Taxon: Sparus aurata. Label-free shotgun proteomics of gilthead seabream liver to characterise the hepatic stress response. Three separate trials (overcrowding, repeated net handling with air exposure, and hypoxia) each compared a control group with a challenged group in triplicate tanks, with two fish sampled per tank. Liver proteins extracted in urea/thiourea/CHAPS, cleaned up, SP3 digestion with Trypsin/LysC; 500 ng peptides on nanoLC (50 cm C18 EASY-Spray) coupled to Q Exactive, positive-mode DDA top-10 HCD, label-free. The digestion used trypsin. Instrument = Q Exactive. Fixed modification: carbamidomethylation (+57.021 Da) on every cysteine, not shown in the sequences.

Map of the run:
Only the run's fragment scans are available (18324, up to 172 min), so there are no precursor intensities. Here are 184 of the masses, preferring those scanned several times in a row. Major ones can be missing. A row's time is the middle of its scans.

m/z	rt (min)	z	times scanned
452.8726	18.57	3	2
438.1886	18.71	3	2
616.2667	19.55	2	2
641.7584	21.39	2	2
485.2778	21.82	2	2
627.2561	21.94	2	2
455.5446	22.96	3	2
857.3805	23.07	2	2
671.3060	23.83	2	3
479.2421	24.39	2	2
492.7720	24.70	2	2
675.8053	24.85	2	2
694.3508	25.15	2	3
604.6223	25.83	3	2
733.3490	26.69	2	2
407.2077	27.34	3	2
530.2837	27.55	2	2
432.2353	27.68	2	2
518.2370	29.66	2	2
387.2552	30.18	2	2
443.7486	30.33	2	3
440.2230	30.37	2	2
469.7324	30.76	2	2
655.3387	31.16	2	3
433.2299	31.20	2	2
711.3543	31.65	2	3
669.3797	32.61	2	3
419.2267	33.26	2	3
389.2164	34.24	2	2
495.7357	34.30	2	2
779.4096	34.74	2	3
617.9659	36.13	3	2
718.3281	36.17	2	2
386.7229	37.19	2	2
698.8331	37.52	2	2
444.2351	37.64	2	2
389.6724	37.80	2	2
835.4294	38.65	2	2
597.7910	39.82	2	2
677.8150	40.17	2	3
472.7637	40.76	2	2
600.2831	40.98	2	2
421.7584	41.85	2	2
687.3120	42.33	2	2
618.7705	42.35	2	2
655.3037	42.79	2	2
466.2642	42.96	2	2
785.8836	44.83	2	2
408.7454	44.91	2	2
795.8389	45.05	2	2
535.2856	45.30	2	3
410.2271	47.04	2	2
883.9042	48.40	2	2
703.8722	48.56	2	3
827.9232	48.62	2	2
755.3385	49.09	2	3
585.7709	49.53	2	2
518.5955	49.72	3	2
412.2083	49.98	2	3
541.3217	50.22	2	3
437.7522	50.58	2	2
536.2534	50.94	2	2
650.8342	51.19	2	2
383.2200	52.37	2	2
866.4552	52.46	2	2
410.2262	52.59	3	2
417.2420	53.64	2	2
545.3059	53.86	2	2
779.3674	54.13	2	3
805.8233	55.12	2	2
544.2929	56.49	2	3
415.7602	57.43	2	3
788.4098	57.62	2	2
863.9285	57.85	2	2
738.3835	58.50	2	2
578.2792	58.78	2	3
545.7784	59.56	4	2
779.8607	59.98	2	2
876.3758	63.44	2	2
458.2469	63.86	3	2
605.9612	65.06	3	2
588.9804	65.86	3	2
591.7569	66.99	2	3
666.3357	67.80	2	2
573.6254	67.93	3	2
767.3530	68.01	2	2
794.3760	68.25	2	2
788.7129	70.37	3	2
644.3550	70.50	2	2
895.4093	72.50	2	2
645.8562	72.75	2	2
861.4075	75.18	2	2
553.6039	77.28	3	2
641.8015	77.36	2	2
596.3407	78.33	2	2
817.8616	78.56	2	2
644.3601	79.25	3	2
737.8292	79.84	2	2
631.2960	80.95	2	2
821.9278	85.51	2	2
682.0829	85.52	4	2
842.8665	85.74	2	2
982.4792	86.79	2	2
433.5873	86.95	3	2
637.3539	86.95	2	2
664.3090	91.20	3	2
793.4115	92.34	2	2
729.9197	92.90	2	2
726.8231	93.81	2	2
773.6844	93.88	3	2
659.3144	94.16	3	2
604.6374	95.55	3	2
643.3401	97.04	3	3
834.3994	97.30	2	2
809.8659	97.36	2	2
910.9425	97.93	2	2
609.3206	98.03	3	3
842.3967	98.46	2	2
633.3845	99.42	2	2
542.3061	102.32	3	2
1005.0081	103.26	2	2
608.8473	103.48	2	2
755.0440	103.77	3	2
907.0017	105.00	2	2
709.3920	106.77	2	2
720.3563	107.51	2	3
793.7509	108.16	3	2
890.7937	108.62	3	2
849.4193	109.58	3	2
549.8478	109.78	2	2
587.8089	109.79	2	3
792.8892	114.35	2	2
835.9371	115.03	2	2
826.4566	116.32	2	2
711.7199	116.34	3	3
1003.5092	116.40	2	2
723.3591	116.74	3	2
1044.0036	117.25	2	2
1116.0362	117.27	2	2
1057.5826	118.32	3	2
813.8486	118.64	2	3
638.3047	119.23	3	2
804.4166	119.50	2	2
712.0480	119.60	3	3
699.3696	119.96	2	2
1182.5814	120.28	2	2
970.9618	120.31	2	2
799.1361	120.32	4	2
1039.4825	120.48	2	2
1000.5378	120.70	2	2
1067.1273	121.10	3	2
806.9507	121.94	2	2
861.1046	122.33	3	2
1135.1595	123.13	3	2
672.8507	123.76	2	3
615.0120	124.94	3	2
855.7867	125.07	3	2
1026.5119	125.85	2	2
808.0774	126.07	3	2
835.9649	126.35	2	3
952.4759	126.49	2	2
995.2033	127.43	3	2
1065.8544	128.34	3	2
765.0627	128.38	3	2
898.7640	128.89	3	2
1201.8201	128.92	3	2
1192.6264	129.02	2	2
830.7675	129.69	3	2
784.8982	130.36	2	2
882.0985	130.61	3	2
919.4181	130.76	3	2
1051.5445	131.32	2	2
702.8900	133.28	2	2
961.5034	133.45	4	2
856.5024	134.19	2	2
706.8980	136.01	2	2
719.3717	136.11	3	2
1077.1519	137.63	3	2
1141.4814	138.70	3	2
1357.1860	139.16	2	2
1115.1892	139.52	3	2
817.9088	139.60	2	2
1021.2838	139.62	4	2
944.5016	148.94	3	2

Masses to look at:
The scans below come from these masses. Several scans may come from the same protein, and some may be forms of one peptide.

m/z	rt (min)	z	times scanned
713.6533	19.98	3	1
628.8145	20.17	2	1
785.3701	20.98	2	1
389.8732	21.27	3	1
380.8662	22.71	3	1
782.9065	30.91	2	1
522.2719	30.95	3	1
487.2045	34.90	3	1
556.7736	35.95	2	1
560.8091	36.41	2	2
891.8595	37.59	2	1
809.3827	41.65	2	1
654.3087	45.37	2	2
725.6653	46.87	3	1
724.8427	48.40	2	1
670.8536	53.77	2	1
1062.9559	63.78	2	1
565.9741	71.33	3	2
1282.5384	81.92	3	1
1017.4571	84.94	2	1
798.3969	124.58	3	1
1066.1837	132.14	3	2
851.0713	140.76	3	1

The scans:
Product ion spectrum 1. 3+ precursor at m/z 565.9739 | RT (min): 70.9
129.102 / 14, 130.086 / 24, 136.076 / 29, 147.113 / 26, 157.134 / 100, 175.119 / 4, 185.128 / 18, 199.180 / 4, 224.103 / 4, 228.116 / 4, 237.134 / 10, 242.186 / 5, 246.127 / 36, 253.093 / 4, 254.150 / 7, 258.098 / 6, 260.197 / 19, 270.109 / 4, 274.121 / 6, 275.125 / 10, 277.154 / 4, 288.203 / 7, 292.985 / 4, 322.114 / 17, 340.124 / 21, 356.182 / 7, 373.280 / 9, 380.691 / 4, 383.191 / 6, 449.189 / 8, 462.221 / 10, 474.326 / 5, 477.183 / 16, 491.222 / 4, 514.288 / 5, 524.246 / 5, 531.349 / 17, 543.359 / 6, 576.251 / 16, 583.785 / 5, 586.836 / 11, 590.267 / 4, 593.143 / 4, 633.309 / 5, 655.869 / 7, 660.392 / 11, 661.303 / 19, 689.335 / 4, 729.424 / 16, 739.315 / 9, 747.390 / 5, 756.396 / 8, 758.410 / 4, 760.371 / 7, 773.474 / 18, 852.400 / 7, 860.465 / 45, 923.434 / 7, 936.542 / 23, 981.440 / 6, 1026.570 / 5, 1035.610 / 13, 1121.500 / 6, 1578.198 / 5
Peptide candidates:
1. ALSDHHVYLEGTLLK 99%
Protein: Fructose-bisphosphate aldolase B (aldob, P53447)
Assigned peaks: 147.113 y1+, 260.197 y2+, 373.280 y3+, 474.326 y4+, 531.349 y5+, 660.392 y6+, 773.474 y7+, 936.542 y8+, 1035.610 y9+, 586.836 y10++, 756.396 y13++, 185.128 b2+, 524.246 b5+, 661.303 b6+, 760.371 b7+, 380.691 b7++, 923.434 b8+, 462.221 b8++, 129.102 y1-H2O+, 130.086 y1-NH3+, 242.186 y2-H2O+, 747.390 y13-H2O++, 254.150 b3-H2O+, 157.134 a2+, 633.309 a6+, 237.134 int(HV), 253.093 int(DH), 275.125 int(HH), 277.154 int(YL), 322.114 int(SDH-H2O), 340.124 int(SDH), 477.183 int(SDHH), 136.076 imm(Y)

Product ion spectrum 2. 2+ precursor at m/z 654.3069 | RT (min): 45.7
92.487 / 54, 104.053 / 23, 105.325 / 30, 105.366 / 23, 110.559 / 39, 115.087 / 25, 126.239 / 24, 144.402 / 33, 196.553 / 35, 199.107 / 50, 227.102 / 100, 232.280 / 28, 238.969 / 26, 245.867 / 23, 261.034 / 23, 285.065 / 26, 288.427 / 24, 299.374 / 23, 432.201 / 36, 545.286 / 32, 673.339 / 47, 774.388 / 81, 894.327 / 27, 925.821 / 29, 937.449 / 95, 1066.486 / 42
Peptide candidates:
1. GSPEYTQLCPR 99%
Protein: Fibrillin-1 (FBN1, A0A671W6E2)
Assigned peaks: 432.201 y3+, 545.286 y4+, 673.339 y5+, 774.388 y6+, 937.449 y7+, 1066.486 y8+

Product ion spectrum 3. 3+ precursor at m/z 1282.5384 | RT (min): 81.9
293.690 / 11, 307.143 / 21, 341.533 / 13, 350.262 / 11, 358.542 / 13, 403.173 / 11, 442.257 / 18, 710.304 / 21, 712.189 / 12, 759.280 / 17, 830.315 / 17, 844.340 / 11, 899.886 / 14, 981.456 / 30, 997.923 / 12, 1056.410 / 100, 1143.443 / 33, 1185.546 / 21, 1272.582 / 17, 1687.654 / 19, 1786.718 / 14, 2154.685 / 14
Peptide candidates:
1. AGQGHCVTGLGFSGGSSAGQGGEVDDNSLSPEACYECK 90%
Protein: Fibrillin-1 (FBN1, A0A671W6E2)
Assigned peaks: 307.143 y2+, 759.280 y5+, 830.315 y6+, 1056.410 y8+, 1143.443 y9+, 1687.654 y14+, 1786.718 y15+, 710.304 b7+, 981.456 b10+, 1185.546 b12+, 1272.582 b13+

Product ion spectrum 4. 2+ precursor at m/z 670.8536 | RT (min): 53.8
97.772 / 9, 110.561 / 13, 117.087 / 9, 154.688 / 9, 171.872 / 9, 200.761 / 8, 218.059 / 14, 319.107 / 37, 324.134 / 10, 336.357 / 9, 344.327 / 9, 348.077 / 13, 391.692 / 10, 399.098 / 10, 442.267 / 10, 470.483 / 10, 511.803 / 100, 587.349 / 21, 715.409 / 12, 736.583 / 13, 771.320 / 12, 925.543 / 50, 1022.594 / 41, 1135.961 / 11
Peptide candidates:
1. CGTPPIQPLTTR 90%
Protein: Elastase 3 like (ela3l, A0A671XWU4)
Assigned peaks: 587.349 y5+, 715.409 y6+, 925.543 y8+, 1022.594 y9+, 511.803 y9++, 218.059 b2+, 319.107 b3+

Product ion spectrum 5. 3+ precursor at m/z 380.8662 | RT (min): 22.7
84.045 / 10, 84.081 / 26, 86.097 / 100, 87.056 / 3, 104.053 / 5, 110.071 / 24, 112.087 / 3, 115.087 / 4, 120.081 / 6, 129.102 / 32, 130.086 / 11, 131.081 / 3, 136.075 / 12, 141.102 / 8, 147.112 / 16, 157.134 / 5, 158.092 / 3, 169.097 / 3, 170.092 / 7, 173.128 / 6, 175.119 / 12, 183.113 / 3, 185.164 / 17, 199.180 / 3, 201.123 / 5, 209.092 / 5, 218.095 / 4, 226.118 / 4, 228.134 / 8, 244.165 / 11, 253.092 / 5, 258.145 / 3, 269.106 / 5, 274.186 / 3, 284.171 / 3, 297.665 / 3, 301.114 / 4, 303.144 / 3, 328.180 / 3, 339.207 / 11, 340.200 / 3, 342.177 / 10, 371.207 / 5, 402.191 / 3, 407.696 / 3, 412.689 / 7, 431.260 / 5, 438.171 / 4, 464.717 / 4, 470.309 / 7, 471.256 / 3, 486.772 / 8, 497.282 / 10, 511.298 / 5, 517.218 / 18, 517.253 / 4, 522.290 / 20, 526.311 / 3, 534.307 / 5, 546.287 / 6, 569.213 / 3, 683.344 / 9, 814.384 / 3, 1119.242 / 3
Peptide candidates:
1. VINMHDANVK 99%
Protein: Mitochondrial import receptor subunit TOM70 (TOMM70, A0A671WCC5)
Assigned peaks: 147.112 y1+, 431.260 y4+, 546.287 y5+, 683.344 y6+, 342.177 y6++, 814.384 y7+, 407.696 y7++, 464.717 y8++, 129.102 y1-H2O+, 130.086 y1-NH3+, 185.164 a2+, 301.114 int(DAN), 438.171 int(HDAN), 84.081 imm(K-NH3), 86.097 imm(L/I), 87.056 imm(N), 104.053 imm(M), 110.071 imm(H)

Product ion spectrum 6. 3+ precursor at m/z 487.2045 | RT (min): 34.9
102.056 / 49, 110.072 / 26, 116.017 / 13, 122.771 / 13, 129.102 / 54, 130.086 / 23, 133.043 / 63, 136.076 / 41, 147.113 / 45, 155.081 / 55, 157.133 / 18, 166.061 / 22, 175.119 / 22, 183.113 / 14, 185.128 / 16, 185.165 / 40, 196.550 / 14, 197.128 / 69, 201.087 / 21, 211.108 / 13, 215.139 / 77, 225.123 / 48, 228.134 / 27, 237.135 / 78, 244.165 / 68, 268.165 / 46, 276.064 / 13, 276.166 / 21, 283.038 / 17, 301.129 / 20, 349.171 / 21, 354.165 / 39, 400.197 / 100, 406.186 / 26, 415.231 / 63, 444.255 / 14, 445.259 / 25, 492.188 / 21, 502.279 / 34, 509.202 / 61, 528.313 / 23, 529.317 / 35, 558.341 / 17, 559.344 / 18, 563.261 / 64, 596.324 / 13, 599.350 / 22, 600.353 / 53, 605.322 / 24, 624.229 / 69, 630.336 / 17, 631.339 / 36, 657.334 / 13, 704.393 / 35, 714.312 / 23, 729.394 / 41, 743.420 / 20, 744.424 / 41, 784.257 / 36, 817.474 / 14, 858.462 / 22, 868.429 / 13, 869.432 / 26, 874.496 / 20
Peptide candidates:
1. VHYYLCDCSDK 99%
Protein: Short chain dehydrogenase/reductase family 16C, member 5a (SDR16C5, A0A671UCQ9)
Assigned peaks: 147.113 y1+, 349.171 y3+, 509.202 y4+, 624.229 y5+, 784.257 y6+, 237.135 b2+, 400.197 b3+, 563.261 b4+, 129.102 y1-H2O+, 130.086 y1-NH3+, 110.072 imm(H), 133.043 imm(C(cam)), 136.076 imm(Y)

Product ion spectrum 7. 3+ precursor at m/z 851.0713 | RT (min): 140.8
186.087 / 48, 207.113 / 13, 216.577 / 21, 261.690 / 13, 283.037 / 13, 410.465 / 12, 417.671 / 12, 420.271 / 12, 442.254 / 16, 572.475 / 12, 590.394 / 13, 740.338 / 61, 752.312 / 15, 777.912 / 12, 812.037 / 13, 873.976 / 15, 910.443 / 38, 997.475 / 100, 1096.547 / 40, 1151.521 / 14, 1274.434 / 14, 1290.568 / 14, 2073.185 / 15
Peptide candidates:
1. NADGAWEVHGIASFVSGLGCNYVK 60%
2. something else 40%
Protein: Elastase 3 like (ela3l, A0A671XWU4), if the peptide is right
Assigned peaks: 740.338 y6+, 910.443 y8+, 997.475 y9+, 1096.547 y10+, 186.087 b2+

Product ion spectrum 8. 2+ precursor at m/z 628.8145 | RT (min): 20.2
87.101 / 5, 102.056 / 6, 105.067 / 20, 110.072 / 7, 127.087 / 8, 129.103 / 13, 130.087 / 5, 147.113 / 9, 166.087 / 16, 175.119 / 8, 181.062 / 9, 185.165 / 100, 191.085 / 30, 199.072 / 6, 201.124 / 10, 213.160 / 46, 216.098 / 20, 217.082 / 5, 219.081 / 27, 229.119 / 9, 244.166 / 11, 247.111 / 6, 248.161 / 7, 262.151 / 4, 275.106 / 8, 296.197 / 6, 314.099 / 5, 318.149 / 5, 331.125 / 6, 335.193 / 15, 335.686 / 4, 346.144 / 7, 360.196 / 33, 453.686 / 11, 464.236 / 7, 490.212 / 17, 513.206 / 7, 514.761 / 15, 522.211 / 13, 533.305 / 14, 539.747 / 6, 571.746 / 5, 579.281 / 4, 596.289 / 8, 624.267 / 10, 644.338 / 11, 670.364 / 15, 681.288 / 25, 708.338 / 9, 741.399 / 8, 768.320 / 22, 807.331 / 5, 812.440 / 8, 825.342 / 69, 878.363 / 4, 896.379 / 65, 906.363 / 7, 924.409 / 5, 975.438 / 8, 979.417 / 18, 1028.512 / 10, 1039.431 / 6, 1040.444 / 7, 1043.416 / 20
Peptide candidates:
1. VESEAAHGTVTR 90%
Protein: Isocitrate dehydrogenase [NADP] (IDH1, A0A671YFF8)
Assigned peaks: 175.119 y1+, 533.305 y5+, 670.364 y6+, 335.686 y6++, 741.399 y7+, 812.440 y8+, 1028.512 y10+, 514.761 y10++, 579.281 y11++, 229.119 b2+, 201.124 a2+, 102.056 imm(E), 110.072 imm(H)

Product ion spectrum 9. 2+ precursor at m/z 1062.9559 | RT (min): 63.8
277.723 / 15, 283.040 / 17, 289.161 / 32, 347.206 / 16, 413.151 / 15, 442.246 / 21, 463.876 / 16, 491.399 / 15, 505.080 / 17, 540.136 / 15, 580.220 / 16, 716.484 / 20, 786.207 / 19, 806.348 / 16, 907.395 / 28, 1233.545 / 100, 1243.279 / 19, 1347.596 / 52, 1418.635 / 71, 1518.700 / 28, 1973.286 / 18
Peptide candidates:
1. CDQGFVANPTQTECIDNR 90%
Protein: Fibrillin-1 (FBN1, A0A671W6E2)
Assigned peaks: 289.161 y2+, 806.348 y6+, 907.395 y7+, 1233.545 y10+, 1347.596 y11+, 1418.635 y12+

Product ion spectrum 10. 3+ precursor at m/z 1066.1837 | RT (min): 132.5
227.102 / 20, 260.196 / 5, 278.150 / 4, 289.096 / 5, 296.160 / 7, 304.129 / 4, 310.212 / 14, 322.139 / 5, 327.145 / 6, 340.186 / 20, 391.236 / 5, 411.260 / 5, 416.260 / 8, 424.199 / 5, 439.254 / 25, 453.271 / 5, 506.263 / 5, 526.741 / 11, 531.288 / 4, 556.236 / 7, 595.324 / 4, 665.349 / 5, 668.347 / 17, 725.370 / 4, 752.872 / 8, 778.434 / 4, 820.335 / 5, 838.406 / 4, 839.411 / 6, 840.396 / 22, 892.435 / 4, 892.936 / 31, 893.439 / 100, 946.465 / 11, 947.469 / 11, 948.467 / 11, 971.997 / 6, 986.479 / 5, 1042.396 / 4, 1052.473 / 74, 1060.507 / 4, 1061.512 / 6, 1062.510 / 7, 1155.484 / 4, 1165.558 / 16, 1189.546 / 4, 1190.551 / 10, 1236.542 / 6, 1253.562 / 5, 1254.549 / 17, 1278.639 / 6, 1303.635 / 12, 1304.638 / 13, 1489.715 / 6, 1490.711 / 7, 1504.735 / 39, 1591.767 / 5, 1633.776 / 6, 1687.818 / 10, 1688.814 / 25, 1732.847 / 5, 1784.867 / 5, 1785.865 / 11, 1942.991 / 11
Peptide candidates:
1. YASICQM[Oxidation]N[Deamidated]GLVPIVEPEILPDGDHDLQR 98%
Protein: Fructose-bisphosphate aldolase B (aldob, P53447)
Assigned peaks: 416.260 y3+, 531.288 y4+, 668.347 y5+, 840.396 y7+, 1052.473 y9+, 526.741 y9++, 1165.558 y10+, 1278.639 y11+, 1504.735 y13+, 752.872 y13++, 1633.776 y14+, 1732.847 y15+, 1942.991 y17+, 971.997 y17++, 322.139 b3+, 1042.396 b9+, 1155.484 b10+, 1254.549 b11+, 304.129 b3-H2O+, 1190.551 b11-CH4SO+, 1236.542 b11-H2O+, 1060.507 prec-NH3+++, 310.212 int(LVP), 340.186 int(PEI), 439.254 int(PIVE), 453.271 int(PEIL), 665.349 int(PIVEPE)

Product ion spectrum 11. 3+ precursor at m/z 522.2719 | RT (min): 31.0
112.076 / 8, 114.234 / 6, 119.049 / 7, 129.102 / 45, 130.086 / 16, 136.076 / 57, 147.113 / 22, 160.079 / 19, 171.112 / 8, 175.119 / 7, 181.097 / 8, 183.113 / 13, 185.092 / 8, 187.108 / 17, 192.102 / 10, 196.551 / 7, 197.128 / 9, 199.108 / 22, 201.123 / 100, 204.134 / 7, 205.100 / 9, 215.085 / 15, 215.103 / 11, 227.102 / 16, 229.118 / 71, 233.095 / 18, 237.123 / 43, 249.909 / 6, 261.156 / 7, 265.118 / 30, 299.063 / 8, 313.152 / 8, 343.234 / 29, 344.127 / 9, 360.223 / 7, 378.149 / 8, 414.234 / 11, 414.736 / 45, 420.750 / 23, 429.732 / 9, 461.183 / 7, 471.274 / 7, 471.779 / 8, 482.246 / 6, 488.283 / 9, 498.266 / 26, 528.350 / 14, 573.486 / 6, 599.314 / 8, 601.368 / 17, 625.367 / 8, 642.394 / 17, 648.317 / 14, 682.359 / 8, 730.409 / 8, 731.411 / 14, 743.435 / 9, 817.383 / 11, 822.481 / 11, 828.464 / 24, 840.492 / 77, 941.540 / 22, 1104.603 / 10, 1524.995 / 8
Peptide candidates:
1. VEMTYTPTNGKPVK 99%
Protein: Isocitrate dehydrogenase [NADP] (IDH1, A0A671YFF8)
Assigned peaks: 147.113 y1+, 343.234 y3+, 528.350 y5+, 642.394 y6+, 743.435 y7+, 840.492 y8+, 420.750 y8++, 941.540 y9+, 471.274 y9++, 1104.603 y10+, 229.118 b2+, 129.102 y1-H2O+, 130.086 y1-NH3+, 625.367 y6-NH3+, 822.481 y8-H2O+, 201.123 a2+, 171.112 int(TP-CO), 181.097 int(TP-H2O), 197.128 int(PV), 199.108 int(TP), 205.100 int(MT-CO), 215.085 int(MT-H2O), 233.095 int(MT), 237.123 int(TY-CO), 265.118 int(TY), 313.152 int(PTN), 498.266 int(PTNGK), 136.076 imm(Y), 471.779 y9++ 13C

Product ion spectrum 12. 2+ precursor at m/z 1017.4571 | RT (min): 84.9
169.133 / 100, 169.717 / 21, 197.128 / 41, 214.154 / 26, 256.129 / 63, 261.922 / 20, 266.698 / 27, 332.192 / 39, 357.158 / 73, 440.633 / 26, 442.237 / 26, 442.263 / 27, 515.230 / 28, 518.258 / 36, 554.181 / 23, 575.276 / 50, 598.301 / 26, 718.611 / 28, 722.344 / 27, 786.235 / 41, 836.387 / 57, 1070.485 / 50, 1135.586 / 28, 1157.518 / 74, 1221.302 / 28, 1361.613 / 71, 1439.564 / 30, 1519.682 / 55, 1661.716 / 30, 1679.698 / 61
Peptide candidates:
1. SAPVCGTGFSAYNFGGEANK 99%
Protein: Myeloid-specific peroxidase (mpx, A0A671YI18)
Assigned peaks: 332.192 y3+, 518.258 y5+, 575.276 y6+, 722.344 y7+, 836.387 y8+, 1070.485 y10+, 1157.518 y11+, 1361.613 y13+, 1519.682 y15+, 1679.698 y16+, 256.129 b3+, 515.230 b5+, 169.133 int(PV-CO), 197.128 int(PV), 357.158 int(PVC)

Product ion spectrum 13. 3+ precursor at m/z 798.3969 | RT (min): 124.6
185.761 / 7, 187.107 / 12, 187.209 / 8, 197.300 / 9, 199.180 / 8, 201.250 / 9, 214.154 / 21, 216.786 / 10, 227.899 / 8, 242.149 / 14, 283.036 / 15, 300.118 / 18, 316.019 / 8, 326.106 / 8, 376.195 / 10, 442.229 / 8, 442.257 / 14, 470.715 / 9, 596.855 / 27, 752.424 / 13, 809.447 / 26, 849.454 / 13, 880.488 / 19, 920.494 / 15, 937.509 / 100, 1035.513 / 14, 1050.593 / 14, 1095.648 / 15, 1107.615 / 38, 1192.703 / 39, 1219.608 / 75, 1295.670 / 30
Peptide candidates:
1. IICDNTGITSVPSDAFNVISNR 60%
2. something else 40%
Protein: Myeloid-specific peroxidase (mpx, A0A671YI18), if the peptide is right
Assigned peaks: 376.195 y3+, 849.454 y7+, 920.494 y8+, 1035.513 y9+, 1219.608 y11+, 199.180 a2+, 300.118 int(PSD)
Probable second peptide in the scan: SVIGMGIGAGSYILTR, 2+, precursor 797.93. Ions: 187.107 b2+, 752.424 y6+, 809.447 y7+, 880.488 y8+, 937.509 y9+, 1050.593 y10+, 1107.615 y11+, 1295.670 y13+

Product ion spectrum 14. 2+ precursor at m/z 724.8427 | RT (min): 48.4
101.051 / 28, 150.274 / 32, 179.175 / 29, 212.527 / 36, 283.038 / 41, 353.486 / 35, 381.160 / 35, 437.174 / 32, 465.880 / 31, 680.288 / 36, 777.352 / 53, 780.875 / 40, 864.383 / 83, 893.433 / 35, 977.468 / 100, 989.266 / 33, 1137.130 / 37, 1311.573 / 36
Peptide candidates:
1. GGTQQLSECLAER 90%
Protein: Amine oxidase (si:ch211-127i16.2, A0A671UY04)
Assigned peaks: 777.352 y6+, 864.383 y7+, 977.468 y8+

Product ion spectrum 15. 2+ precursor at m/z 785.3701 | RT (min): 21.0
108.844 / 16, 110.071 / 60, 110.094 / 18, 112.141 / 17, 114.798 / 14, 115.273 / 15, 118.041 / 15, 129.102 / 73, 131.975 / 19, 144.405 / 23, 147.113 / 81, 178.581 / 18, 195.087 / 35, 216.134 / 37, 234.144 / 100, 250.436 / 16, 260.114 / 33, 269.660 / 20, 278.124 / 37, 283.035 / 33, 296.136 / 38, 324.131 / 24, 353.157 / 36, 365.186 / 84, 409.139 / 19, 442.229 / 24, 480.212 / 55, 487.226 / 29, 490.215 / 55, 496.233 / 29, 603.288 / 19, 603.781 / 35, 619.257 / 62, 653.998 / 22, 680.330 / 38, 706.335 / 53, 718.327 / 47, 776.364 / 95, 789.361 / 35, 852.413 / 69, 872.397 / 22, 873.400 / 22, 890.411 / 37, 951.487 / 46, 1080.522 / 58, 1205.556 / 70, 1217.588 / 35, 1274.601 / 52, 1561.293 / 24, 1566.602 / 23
Peptide candidates: unassigned

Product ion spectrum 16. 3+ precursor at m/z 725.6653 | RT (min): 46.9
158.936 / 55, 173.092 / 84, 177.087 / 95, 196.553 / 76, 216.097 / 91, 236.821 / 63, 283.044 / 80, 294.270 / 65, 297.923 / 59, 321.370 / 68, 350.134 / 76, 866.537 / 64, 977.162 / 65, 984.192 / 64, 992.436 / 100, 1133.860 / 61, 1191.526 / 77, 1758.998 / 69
Peptide candidates:
1. GEYKPSGSADQASQQSLYTAS 60%
2. something else 40%
Protein: Fructose-bisphosphate aldolase B (aldob, P53447), if the peptide is right
Assigned peaks: 177.087 y2+, 350.134 b3+, 992.436 b10+, 1191.526 b12+, 216.097 int(GSA)

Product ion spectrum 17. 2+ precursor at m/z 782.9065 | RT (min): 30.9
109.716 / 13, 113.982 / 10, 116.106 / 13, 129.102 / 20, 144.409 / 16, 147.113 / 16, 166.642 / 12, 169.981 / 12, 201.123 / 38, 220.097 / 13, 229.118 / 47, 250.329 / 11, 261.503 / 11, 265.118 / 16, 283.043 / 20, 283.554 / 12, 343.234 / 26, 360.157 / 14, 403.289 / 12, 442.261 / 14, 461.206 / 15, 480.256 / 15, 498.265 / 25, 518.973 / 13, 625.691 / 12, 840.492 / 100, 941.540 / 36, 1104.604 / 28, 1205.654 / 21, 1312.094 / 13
The same neutral mass as scan 11, in a different charge state and at about the same time. The peaks in common include that scan's b2+, y1+, y3+, y8+, y9+ and y10+.
Peptide candidates:
1. VEMTYTPTNGKPVK 99%
Protein: Isocitrate dehydrogenase [NADP] (IDH1, A0A671YFF8)
Assigned peaks: 147.113 y1+, 343.234 y3+, 840.492 y8+, 941.540 y9+, 1104.604 y10+, 1205.654 y11+, 229.118 b2+, 360.157 b3+, 461.206 b4+, 129.102 y1-H2O+, 201.123 a2+, 265.118 int(TY), 498.265 int(PTNGK)

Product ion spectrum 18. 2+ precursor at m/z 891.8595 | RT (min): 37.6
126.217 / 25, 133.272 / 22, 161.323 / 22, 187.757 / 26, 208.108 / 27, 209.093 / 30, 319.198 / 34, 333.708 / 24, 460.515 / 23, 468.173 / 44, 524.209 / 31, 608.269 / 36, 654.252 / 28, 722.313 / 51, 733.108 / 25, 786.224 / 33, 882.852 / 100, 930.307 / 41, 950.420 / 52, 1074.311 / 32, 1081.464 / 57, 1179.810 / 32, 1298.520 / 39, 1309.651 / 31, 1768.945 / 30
Peptide candidates:
1. QPSGDGCMDLNECTAK 90%
Protein: Fibrillin-1 (FBN1, A0A671W6E2)
Assigned peaks: 319.198 y3+, 608.269 y5+, 722.313 y6+, 950.420 y8+, 1081.464 y9+, 1298.520 y11+, 208.108 b2-H2O+, 209.093 b2-NH3+, 468.173 b5-NH3+, 524.209 b6-H2O+, 930.307 b9-H2O+, 882.852 prec-H2O++

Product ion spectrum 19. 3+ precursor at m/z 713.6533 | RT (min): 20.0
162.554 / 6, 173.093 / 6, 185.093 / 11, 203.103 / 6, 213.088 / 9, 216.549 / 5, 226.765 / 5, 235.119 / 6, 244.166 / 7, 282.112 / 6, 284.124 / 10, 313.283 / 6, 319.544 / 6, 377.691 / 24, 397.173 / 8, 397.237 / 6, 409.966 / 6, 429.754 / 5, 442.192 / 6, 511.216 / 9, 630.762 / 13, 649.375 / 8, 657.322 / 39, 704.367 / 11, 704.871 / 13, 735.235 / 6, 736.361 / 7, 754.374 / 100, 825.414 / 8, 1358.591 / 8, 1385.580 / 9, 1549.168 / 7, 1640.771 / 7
Peptide candidates:
1. ETAASPHSSEDTTAPPSDNPK 90%
Protein: Large ribosomal subunit protein bL9m (mrpl9, A0A671W1T4)
Assigned peaks: 244.166 y2+, 657.322 y6+, 754.374 y7+, 377.691 y7++, 825.414 y8+, 1385.580 b14+, 736.361 y7-H2O+, 213.088 b2-H2O+, 284.124 b3-H2O+, 442.192 b5-H2O+, 203.103 a2+, 173.093 int(TA), 185.093 int(SP), 235.119 int(PH), 397.173 int(PPSD), 511.216 int(PPSDN)

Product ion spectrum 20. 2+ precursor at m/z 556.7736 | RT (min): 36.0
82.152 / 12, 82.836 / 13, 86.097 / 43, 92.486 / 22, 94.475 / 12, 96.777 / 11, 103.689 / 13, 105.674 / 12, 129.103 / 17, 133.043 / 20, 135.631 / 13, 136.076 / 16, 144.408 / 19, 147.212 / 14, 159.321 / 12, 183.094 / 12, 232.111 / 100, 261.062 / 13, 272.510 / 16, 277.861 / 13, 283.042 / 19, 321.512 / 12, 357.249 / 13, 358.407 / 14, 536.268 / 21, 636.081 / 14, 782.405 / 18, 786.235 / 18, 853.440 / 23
Peptide candidates:
1. CVAFVSTGGSK 90%
Protein: 6-phosphogluconolactonase (PGLS, A0A671XR35)
Assigned peaks: 536.268 y6+, 782.405 y8+, 853.440 y9+, 129.103 y1-H2O+, 133.043 a1+, 232.111 a2+

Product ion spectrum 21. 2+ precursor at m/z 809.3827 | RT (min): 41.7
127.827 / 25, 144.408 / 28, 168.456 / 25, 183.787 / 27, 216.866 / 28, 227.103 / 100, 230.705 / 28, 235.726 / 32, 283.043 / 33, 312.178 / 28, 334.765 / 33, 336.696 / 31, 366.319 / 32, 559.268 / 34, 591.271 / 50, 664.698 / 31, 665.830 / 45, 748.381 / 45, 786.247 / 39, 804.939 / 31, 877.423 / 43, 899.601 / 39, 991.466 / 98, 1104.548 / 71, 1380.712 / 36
Peptide candidates:
1. TGEPEINETGDISQK 90%
Protein: Single-stranded DNA-binding protein (SSBP1, A0A671XC38)
Assigned peaks: 748.381 y7+, 877.423 y8+, 991.466 y9+, 1104.548 y10+, 665.830 y12++

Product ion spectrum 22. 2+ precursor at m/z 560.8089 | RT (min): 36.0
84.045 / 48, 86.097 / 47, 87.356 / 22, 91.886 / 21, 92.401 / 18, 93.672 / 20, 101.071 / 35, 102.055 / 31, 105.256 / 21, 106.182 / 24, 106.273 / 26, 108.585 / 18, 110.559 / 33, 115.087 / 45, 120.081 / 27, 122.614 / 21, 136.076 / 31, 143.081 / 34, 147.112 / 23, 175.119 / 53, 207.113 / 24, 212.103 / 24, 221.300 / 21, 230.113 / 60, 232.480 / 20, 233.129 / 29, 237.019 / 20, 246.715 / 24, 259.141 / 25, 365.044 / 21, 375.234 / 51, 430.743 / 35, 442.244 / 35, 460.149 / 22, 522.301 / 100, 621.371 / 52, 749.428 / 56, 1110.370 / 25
Peptide candidates:
1. AATQQVFVTR 99%
Protein: Fructose-bisphosphate aldolase B (aldob, P53447)
Assigned peaks: 175.119 y1+, 375.234 y3+, 522.301 y4+, 621.371 y5+, 749.428 y6+, 143.081 b2+, 259.141 y2-NH3+, 115.087 a2+, 84.045 imm(Q-NH3), 101.071 imm(Q), 120.081 imm(F)

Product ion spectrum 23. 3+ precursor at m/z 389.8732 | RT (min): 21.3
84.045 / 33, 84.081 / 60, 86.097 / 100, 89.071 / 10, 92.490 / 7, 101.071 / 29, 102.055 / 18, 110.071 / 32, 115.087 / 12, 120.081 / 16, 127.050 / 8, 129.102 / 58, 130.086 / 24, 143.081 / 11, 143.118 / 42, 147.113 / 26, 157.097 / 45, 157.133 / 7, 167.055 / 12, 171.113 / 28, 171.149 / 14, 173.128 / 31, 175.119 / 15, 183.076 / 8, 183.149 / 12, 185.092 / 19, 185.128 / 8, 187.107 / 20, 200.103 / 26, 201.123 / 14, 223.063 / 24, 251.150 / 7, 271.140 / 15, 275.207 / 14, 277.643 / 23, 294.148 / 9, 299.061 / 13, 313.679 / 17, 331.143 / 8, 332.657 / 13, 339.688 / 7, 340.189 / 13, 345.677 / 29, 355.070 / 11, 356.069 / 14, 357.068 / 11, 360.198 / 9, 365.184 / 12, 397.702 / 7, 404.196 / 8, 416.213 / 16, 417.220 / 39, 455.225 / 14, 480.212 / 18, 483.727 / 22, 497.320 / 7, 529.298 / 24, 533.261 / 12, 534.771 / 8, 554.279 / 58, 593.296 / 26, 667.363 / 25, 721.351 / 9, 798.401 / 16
Peptide candidates:
1. VAAQMLHGGGAR 99%
Protein: Carnitine O-acetyltransferase (CRAT, A0A671UIP2)
Assigned peaks: 175.119 y1+, 360.198 y4+, 417.220 y5+, 554.279 y6+, 277.643 y6++, 667.363 y7+, 798.401 y8+, 534.771 y11++, 171.113 b2+, 455.225 y9-NH3++, 143.118 a2+, 271.140 int(AAQ), 331.143 int(AQM), 84.045 imm(Q-NH3), 86.097 imm(L/I), 101.071 imm(Q), 110.071 imm(H)

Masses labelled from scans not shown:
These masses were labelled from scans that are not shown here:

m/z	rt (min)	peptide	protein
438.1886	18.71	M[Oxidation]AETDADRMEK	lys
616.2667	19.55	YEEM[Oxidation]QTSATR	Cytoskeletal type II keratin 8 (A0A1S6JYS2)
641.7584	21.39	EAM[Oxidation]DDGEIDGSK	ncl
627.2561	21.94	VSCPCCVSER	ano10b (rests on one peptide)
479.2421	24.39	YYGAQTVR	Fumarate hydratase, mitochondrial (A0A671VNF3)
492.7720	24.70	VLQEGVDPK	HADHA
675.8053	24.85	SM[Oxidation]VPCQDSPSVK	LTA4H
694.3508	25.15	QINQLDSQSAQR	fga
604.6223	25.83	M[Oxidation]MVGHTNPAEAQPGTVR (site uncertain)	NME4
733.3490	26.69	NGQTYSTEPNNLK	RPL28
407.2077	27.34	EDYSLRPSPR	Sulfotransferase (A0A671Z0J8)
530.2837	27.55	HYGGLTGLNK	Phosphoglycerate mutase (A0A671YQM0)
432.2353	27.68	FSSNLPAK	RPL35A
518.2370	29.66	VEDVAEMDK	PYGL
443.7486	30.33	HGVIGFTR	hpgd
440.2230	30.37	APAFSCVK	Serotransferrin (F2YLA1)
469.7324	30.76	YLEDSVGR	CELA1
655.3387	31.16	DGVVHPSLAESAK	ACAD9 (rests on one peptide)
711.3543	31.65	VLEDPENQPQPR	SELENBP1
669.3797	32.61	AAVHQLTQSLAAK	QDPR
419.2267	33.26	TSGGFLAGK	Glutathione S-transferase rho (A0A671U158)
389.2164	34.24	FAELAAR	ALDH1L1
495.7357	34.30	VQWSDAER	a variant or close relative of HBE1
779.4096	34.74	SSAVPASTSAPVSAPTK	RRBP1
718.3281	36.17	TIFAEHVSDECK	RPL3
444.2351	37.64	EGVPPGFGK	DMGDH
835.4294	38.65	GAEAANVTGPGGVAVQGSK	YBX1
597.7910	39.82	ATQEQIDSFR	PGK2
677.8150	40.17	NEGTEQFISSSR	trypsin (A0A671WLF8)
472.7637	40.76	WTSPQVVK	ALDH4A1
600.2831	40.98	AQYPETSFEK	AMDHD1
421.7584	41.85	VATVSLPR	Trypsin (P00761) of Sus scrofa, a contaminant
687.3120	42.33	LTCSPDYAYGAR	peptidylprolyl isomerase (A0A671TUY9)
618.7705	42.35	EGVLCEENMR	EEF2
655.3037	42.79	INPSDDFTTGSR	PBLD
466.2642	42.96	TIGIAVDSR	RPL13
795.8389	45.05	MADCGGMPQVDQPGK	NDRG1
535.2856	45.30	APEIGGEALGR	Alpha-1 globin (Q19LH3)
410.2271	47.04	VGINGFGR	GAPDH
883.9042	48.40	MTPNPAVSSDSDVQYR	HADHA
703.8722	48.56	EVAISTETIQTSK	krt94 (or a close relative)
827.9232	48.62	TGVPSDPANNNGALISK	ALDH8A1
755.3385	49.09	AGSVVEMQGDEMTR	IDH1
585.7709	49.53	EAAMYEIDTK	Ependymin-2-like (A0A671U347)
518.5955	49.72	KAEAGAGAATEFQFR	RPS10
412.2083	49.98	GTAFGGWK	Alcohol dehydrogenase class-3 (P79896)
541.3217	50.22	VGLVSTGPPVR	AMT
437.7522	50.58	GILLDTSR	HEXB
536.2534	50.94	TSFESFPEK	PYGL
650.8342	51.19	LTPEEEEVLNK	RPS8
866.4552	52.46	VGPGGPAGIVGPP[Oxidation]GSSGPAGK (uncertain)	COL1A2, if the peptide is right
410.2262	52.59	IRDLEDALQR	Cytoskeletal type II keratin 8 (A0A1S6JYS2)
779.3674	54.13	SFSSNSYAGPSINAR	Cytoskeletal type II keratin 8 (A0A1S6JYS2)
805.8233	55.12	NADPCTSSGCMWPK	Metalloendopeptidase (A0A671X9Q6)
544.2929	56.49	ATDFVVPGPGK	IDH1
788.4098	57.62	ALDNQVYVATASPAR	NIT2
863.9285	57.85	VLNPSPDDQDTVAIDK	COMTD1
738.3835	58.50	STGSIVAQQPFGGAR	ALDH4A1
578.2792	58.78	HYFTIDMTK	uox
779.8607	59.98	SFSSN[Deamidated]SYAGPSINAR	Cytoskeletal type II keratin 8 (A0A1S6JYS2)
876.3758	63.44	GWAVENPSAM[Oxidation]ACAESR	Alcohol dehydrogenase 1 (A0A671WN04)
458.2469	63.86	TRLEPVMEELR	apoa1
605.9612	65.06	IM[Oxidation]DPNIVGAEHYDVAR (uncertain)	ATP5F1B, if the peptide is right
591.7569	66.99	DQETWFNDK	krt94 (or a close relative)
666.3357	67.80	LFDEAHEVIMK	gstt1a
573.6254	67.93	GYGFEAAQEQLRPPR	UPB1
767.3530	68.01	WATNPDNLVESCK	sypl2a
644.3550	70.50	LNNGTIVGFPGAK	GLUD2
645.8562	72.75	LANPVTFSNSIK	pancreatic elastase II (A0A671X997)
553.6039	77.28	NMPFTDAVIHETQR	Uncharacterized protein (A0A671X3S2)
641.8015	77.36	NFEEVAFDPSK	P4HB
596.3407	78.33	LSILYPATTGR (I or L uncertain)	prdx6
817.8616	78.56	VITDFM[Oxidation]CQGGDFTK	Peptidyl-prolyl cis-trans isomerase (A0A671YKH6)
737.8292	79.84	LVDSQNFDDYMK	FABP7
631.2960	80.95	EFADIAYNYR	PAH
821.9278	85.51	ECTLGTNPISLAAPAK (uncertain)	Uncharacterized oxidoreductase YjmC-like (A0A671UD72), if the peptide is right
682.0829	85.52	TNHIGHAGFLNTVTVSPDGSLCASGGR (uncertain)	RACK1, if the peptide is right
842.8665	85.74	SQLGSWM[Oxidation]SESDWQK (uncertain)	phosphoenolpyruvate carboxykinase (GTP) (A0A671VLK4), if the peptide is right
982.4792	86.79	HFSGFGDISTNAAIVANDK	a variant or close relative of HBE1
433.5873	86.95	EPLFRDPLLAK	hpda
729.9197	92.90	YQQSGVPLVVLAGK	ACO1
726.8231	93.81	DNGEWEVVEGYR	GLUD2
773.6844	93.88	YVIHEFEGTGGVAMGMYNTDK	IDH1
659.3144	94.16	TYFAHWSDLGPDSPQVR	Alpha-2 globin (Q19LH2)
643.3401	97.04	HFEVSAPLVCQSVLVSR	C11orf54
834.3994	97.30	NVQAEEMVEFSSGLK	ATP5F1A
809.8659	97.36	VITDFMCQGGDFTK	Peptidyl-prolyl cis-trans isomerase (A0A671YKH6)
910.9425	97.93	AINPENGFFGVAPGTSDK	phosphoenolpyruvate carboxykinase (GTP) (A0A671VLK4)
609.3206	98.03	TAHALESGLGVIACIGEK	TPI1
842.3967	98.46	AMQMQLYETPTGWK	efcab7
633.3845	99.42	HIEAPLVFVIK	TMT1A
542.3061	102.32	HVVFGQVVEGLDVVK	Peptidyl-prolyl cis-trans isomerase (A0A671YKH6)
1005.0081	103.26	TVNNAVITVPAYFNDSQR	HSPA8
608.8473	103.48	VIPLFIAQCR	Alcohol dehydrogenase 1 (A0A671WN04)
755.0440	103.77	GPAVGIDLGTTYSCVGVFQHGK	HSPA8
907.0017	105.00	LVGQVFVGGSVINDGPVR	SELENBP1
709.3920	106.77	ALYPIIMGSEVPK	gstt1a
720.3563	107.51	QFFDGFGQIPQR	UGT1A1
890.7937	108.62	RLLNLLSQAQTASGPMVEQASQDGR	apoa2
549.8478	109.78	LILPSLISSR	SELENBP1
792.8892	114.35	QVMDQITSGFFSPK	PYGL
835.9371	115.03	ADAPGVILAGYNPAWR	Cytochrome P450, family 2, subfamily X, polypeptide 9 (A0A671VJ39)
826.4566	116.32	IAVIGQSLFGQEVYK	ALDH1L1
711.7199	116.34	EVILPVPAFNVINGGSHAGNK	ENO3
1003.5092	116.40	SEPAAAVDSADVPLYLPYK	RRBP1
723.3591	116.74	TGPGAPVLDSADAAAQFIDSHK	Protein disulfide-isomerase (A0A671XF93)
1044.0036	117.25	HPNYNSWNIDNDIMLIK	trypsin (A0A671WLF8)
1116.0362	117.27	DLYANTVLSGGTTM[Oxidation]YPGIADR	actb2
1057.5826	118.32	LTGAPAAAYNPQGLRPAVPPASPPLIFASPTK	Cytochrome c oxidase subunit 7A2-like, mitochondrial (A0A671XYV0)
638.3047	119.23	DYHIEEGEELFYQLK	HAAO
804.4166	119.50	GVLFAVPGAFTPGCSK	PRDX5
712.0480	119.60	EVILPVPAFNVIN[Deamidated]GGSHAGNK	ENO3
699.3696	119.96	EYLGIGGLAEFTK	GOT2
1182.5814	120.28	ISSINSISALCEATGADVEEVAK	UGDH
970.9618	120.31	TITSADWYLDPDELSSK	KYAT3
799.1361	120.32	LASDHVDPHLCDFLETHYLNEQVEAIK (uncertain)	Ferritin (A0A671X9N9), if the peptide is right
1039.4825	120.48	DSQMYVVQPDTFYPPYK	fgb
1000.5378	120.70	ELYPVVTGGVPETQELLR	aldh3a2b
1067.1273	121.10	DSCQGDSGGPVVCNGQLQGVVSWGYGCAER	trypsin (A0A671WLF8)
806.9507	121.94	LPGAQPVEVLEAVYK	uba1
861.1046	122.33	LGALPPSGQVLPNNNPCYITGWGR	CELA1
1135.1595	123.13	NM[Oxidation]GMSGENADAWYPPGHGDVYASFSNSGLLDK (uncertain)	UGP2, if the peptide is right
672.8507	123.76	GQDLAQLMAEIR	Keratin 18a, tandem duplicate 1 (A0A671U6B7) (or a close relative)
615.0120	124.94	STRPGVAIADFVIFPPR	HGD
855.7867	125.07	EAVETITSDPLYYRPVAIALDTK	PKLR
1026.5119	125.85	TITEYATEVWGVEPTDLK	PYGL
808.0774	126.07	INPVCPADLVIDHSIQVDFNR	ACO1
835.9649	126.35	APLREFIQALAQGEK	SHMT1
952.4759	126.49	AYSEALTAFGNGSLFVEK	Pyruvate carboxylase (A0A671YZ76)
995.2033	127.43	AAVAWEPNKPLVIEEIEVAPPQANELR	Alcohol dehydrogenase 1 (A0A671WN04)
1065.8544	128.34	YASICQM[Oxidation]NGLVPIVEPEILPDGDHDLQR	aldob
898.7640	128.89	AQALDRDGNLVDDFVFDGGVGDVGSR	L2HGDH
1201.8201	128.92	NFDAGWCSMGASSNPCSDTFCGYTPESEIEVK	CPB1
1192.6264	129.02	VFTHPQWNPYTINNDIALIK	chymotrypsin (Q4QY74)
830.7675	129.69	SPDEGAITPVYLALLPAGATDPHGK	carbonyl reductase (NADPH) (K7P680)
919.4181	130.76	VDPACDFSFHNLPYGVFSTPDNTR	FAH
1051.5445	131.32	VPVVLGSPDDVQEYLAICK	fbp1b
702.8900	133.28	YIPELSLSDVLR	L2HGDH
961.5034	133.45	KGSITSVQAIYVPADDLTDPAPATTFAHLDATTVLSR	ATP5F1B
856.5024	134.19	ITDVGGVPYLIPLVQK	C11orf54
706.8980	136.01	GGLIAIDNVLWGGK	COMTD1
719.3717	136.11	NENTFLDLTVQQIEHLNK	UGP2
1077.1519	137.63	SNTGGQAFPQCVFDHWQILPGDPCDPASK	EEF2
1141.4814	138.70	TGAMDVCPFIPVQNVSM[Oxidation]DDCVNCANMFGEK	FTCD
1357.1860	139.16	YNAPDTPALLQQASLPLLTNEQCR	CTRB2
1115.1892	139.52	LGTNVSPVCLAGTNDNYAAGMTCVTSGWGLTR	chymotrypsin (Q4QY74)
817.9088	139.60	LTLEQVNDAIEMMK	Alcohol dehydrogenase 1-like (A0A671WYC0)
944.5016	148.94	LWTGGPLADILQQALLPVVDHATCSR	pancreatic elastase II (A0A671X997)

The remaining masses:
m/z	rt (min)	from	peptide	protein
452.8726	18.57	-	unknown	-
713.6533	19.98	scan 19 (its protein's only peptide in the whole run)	ETAASPHSSEDTTAPPSDNPK	mrpl9 (rests on one peptide)
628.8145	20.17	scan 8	VESEAAHGTVTR	IDH1
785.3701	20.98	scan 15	unknown	-
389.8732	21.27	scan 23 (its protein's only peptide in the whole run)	VAAQMLHGGGAR	CRAT (rests on one peptide)
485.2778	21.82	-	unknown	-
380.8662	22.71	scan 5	VINMHDANVK	TOMM70
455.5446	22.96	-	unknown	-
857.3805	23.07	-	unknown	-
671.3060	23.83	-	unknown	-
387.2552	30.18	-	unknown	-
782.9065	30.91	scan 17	VEMTYTPTNGKPVK	IDH1
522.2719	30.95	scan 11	VEMTYTPTNGKPVK	IDH1
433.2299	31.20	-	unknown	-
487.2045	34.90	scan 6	VHYYLCDCSDK	SDR16C5
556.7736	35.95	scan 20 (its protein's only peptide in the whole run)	CVAFVSTGGSK	PGLS (rests on one peptide)
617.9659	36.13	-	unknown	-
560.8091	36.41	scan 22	AATQQVFVTR	aldob
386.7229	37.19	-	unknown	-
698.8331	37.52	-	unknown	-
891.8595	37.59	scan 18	QPSGDGCMDLNECTAK	FBN1
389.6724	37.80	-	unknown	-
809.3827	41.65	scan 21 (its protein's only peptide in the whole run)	TGEPEINETGDISQK	SSBP1 (rests on one peptide)
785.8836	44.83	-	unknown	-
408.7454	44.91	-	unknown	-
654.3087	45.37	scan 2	GSPEYTQLCPR	FBN1
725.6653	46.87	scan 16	GEYKPSGSADQASQQSLYTAS (uncertain)	aldob, if the peptide is right
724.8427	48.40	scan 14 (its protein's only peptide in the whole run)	GGTQQLSECLAER	si:ch211-127i16.2 (rests on one peptide)
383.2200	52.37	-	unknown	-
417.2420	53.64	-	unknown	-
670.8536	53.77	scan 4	CGTPPIQPLTTR	ela3l
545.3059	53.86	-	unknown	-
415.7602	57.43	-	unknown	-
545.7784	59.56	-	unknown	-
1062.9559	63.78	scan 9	CDQGFVANPTQTECIDNR	FBN1
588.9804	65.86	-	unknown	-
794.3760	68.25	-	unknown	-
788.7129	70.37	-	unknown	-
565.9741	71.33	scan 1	ALSDHHVYLEGTLLK	aldob
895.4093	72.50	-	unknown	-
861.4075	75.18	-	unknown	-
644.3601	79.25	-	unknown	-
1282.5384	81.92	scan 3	AGQGHCVTGLGFSGGSSAGQGGEVDDNSLSPEACYECK	FBN1
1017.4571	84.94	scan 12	SAPVCGTGFSAYNFGGEANK	mpx
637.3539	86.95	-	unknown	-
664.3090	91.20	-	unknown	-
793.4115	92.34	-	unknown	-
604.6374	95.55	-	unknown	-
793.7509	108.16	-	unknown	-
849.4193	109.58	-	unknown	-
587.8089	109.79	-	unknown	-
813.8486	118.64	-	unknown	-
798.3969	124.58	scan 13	IICDNTGITSVPSDAFNVISNR (uncertain)	mpx, if the peptide is right
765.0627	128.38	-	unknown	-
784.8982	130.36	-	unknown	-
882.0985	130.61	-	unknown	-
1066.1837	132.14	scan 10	YASICQM[Oxidation]N[Deamidated]GLVPIVEPEILPDGDHDLQR	aldob
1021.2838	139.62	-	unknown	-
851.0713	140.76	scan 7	NADGAWEVHGIASFVSGLGCNYVK (uncertain)	ela3l, if the peptide is right

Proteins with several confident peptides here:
- Scans 1, 10 and 22: 3 peptides of Fructose-bisphosphate aldolase B (aldob, P53447). These scans cover residues 174-201, 216-230 and 322-331 of its 364 residues. Scan 16 may belong here too.
- Scans 2, 3, 9 and 18: 4 peptides of Fibrillin-1 (FBN1, A0A671W6E2). These scans cover residues 950-960, 2161-2176, 2196-2213 and 2559-2596 of its 2740 residues.
- Scans 8, 11 and 17: 2 peptides of Isocitrate dehydrogenase [NADP] (IDH1, A0A671YFF8). These scans cover residues 158-171 and 308-319 of its 420 residues.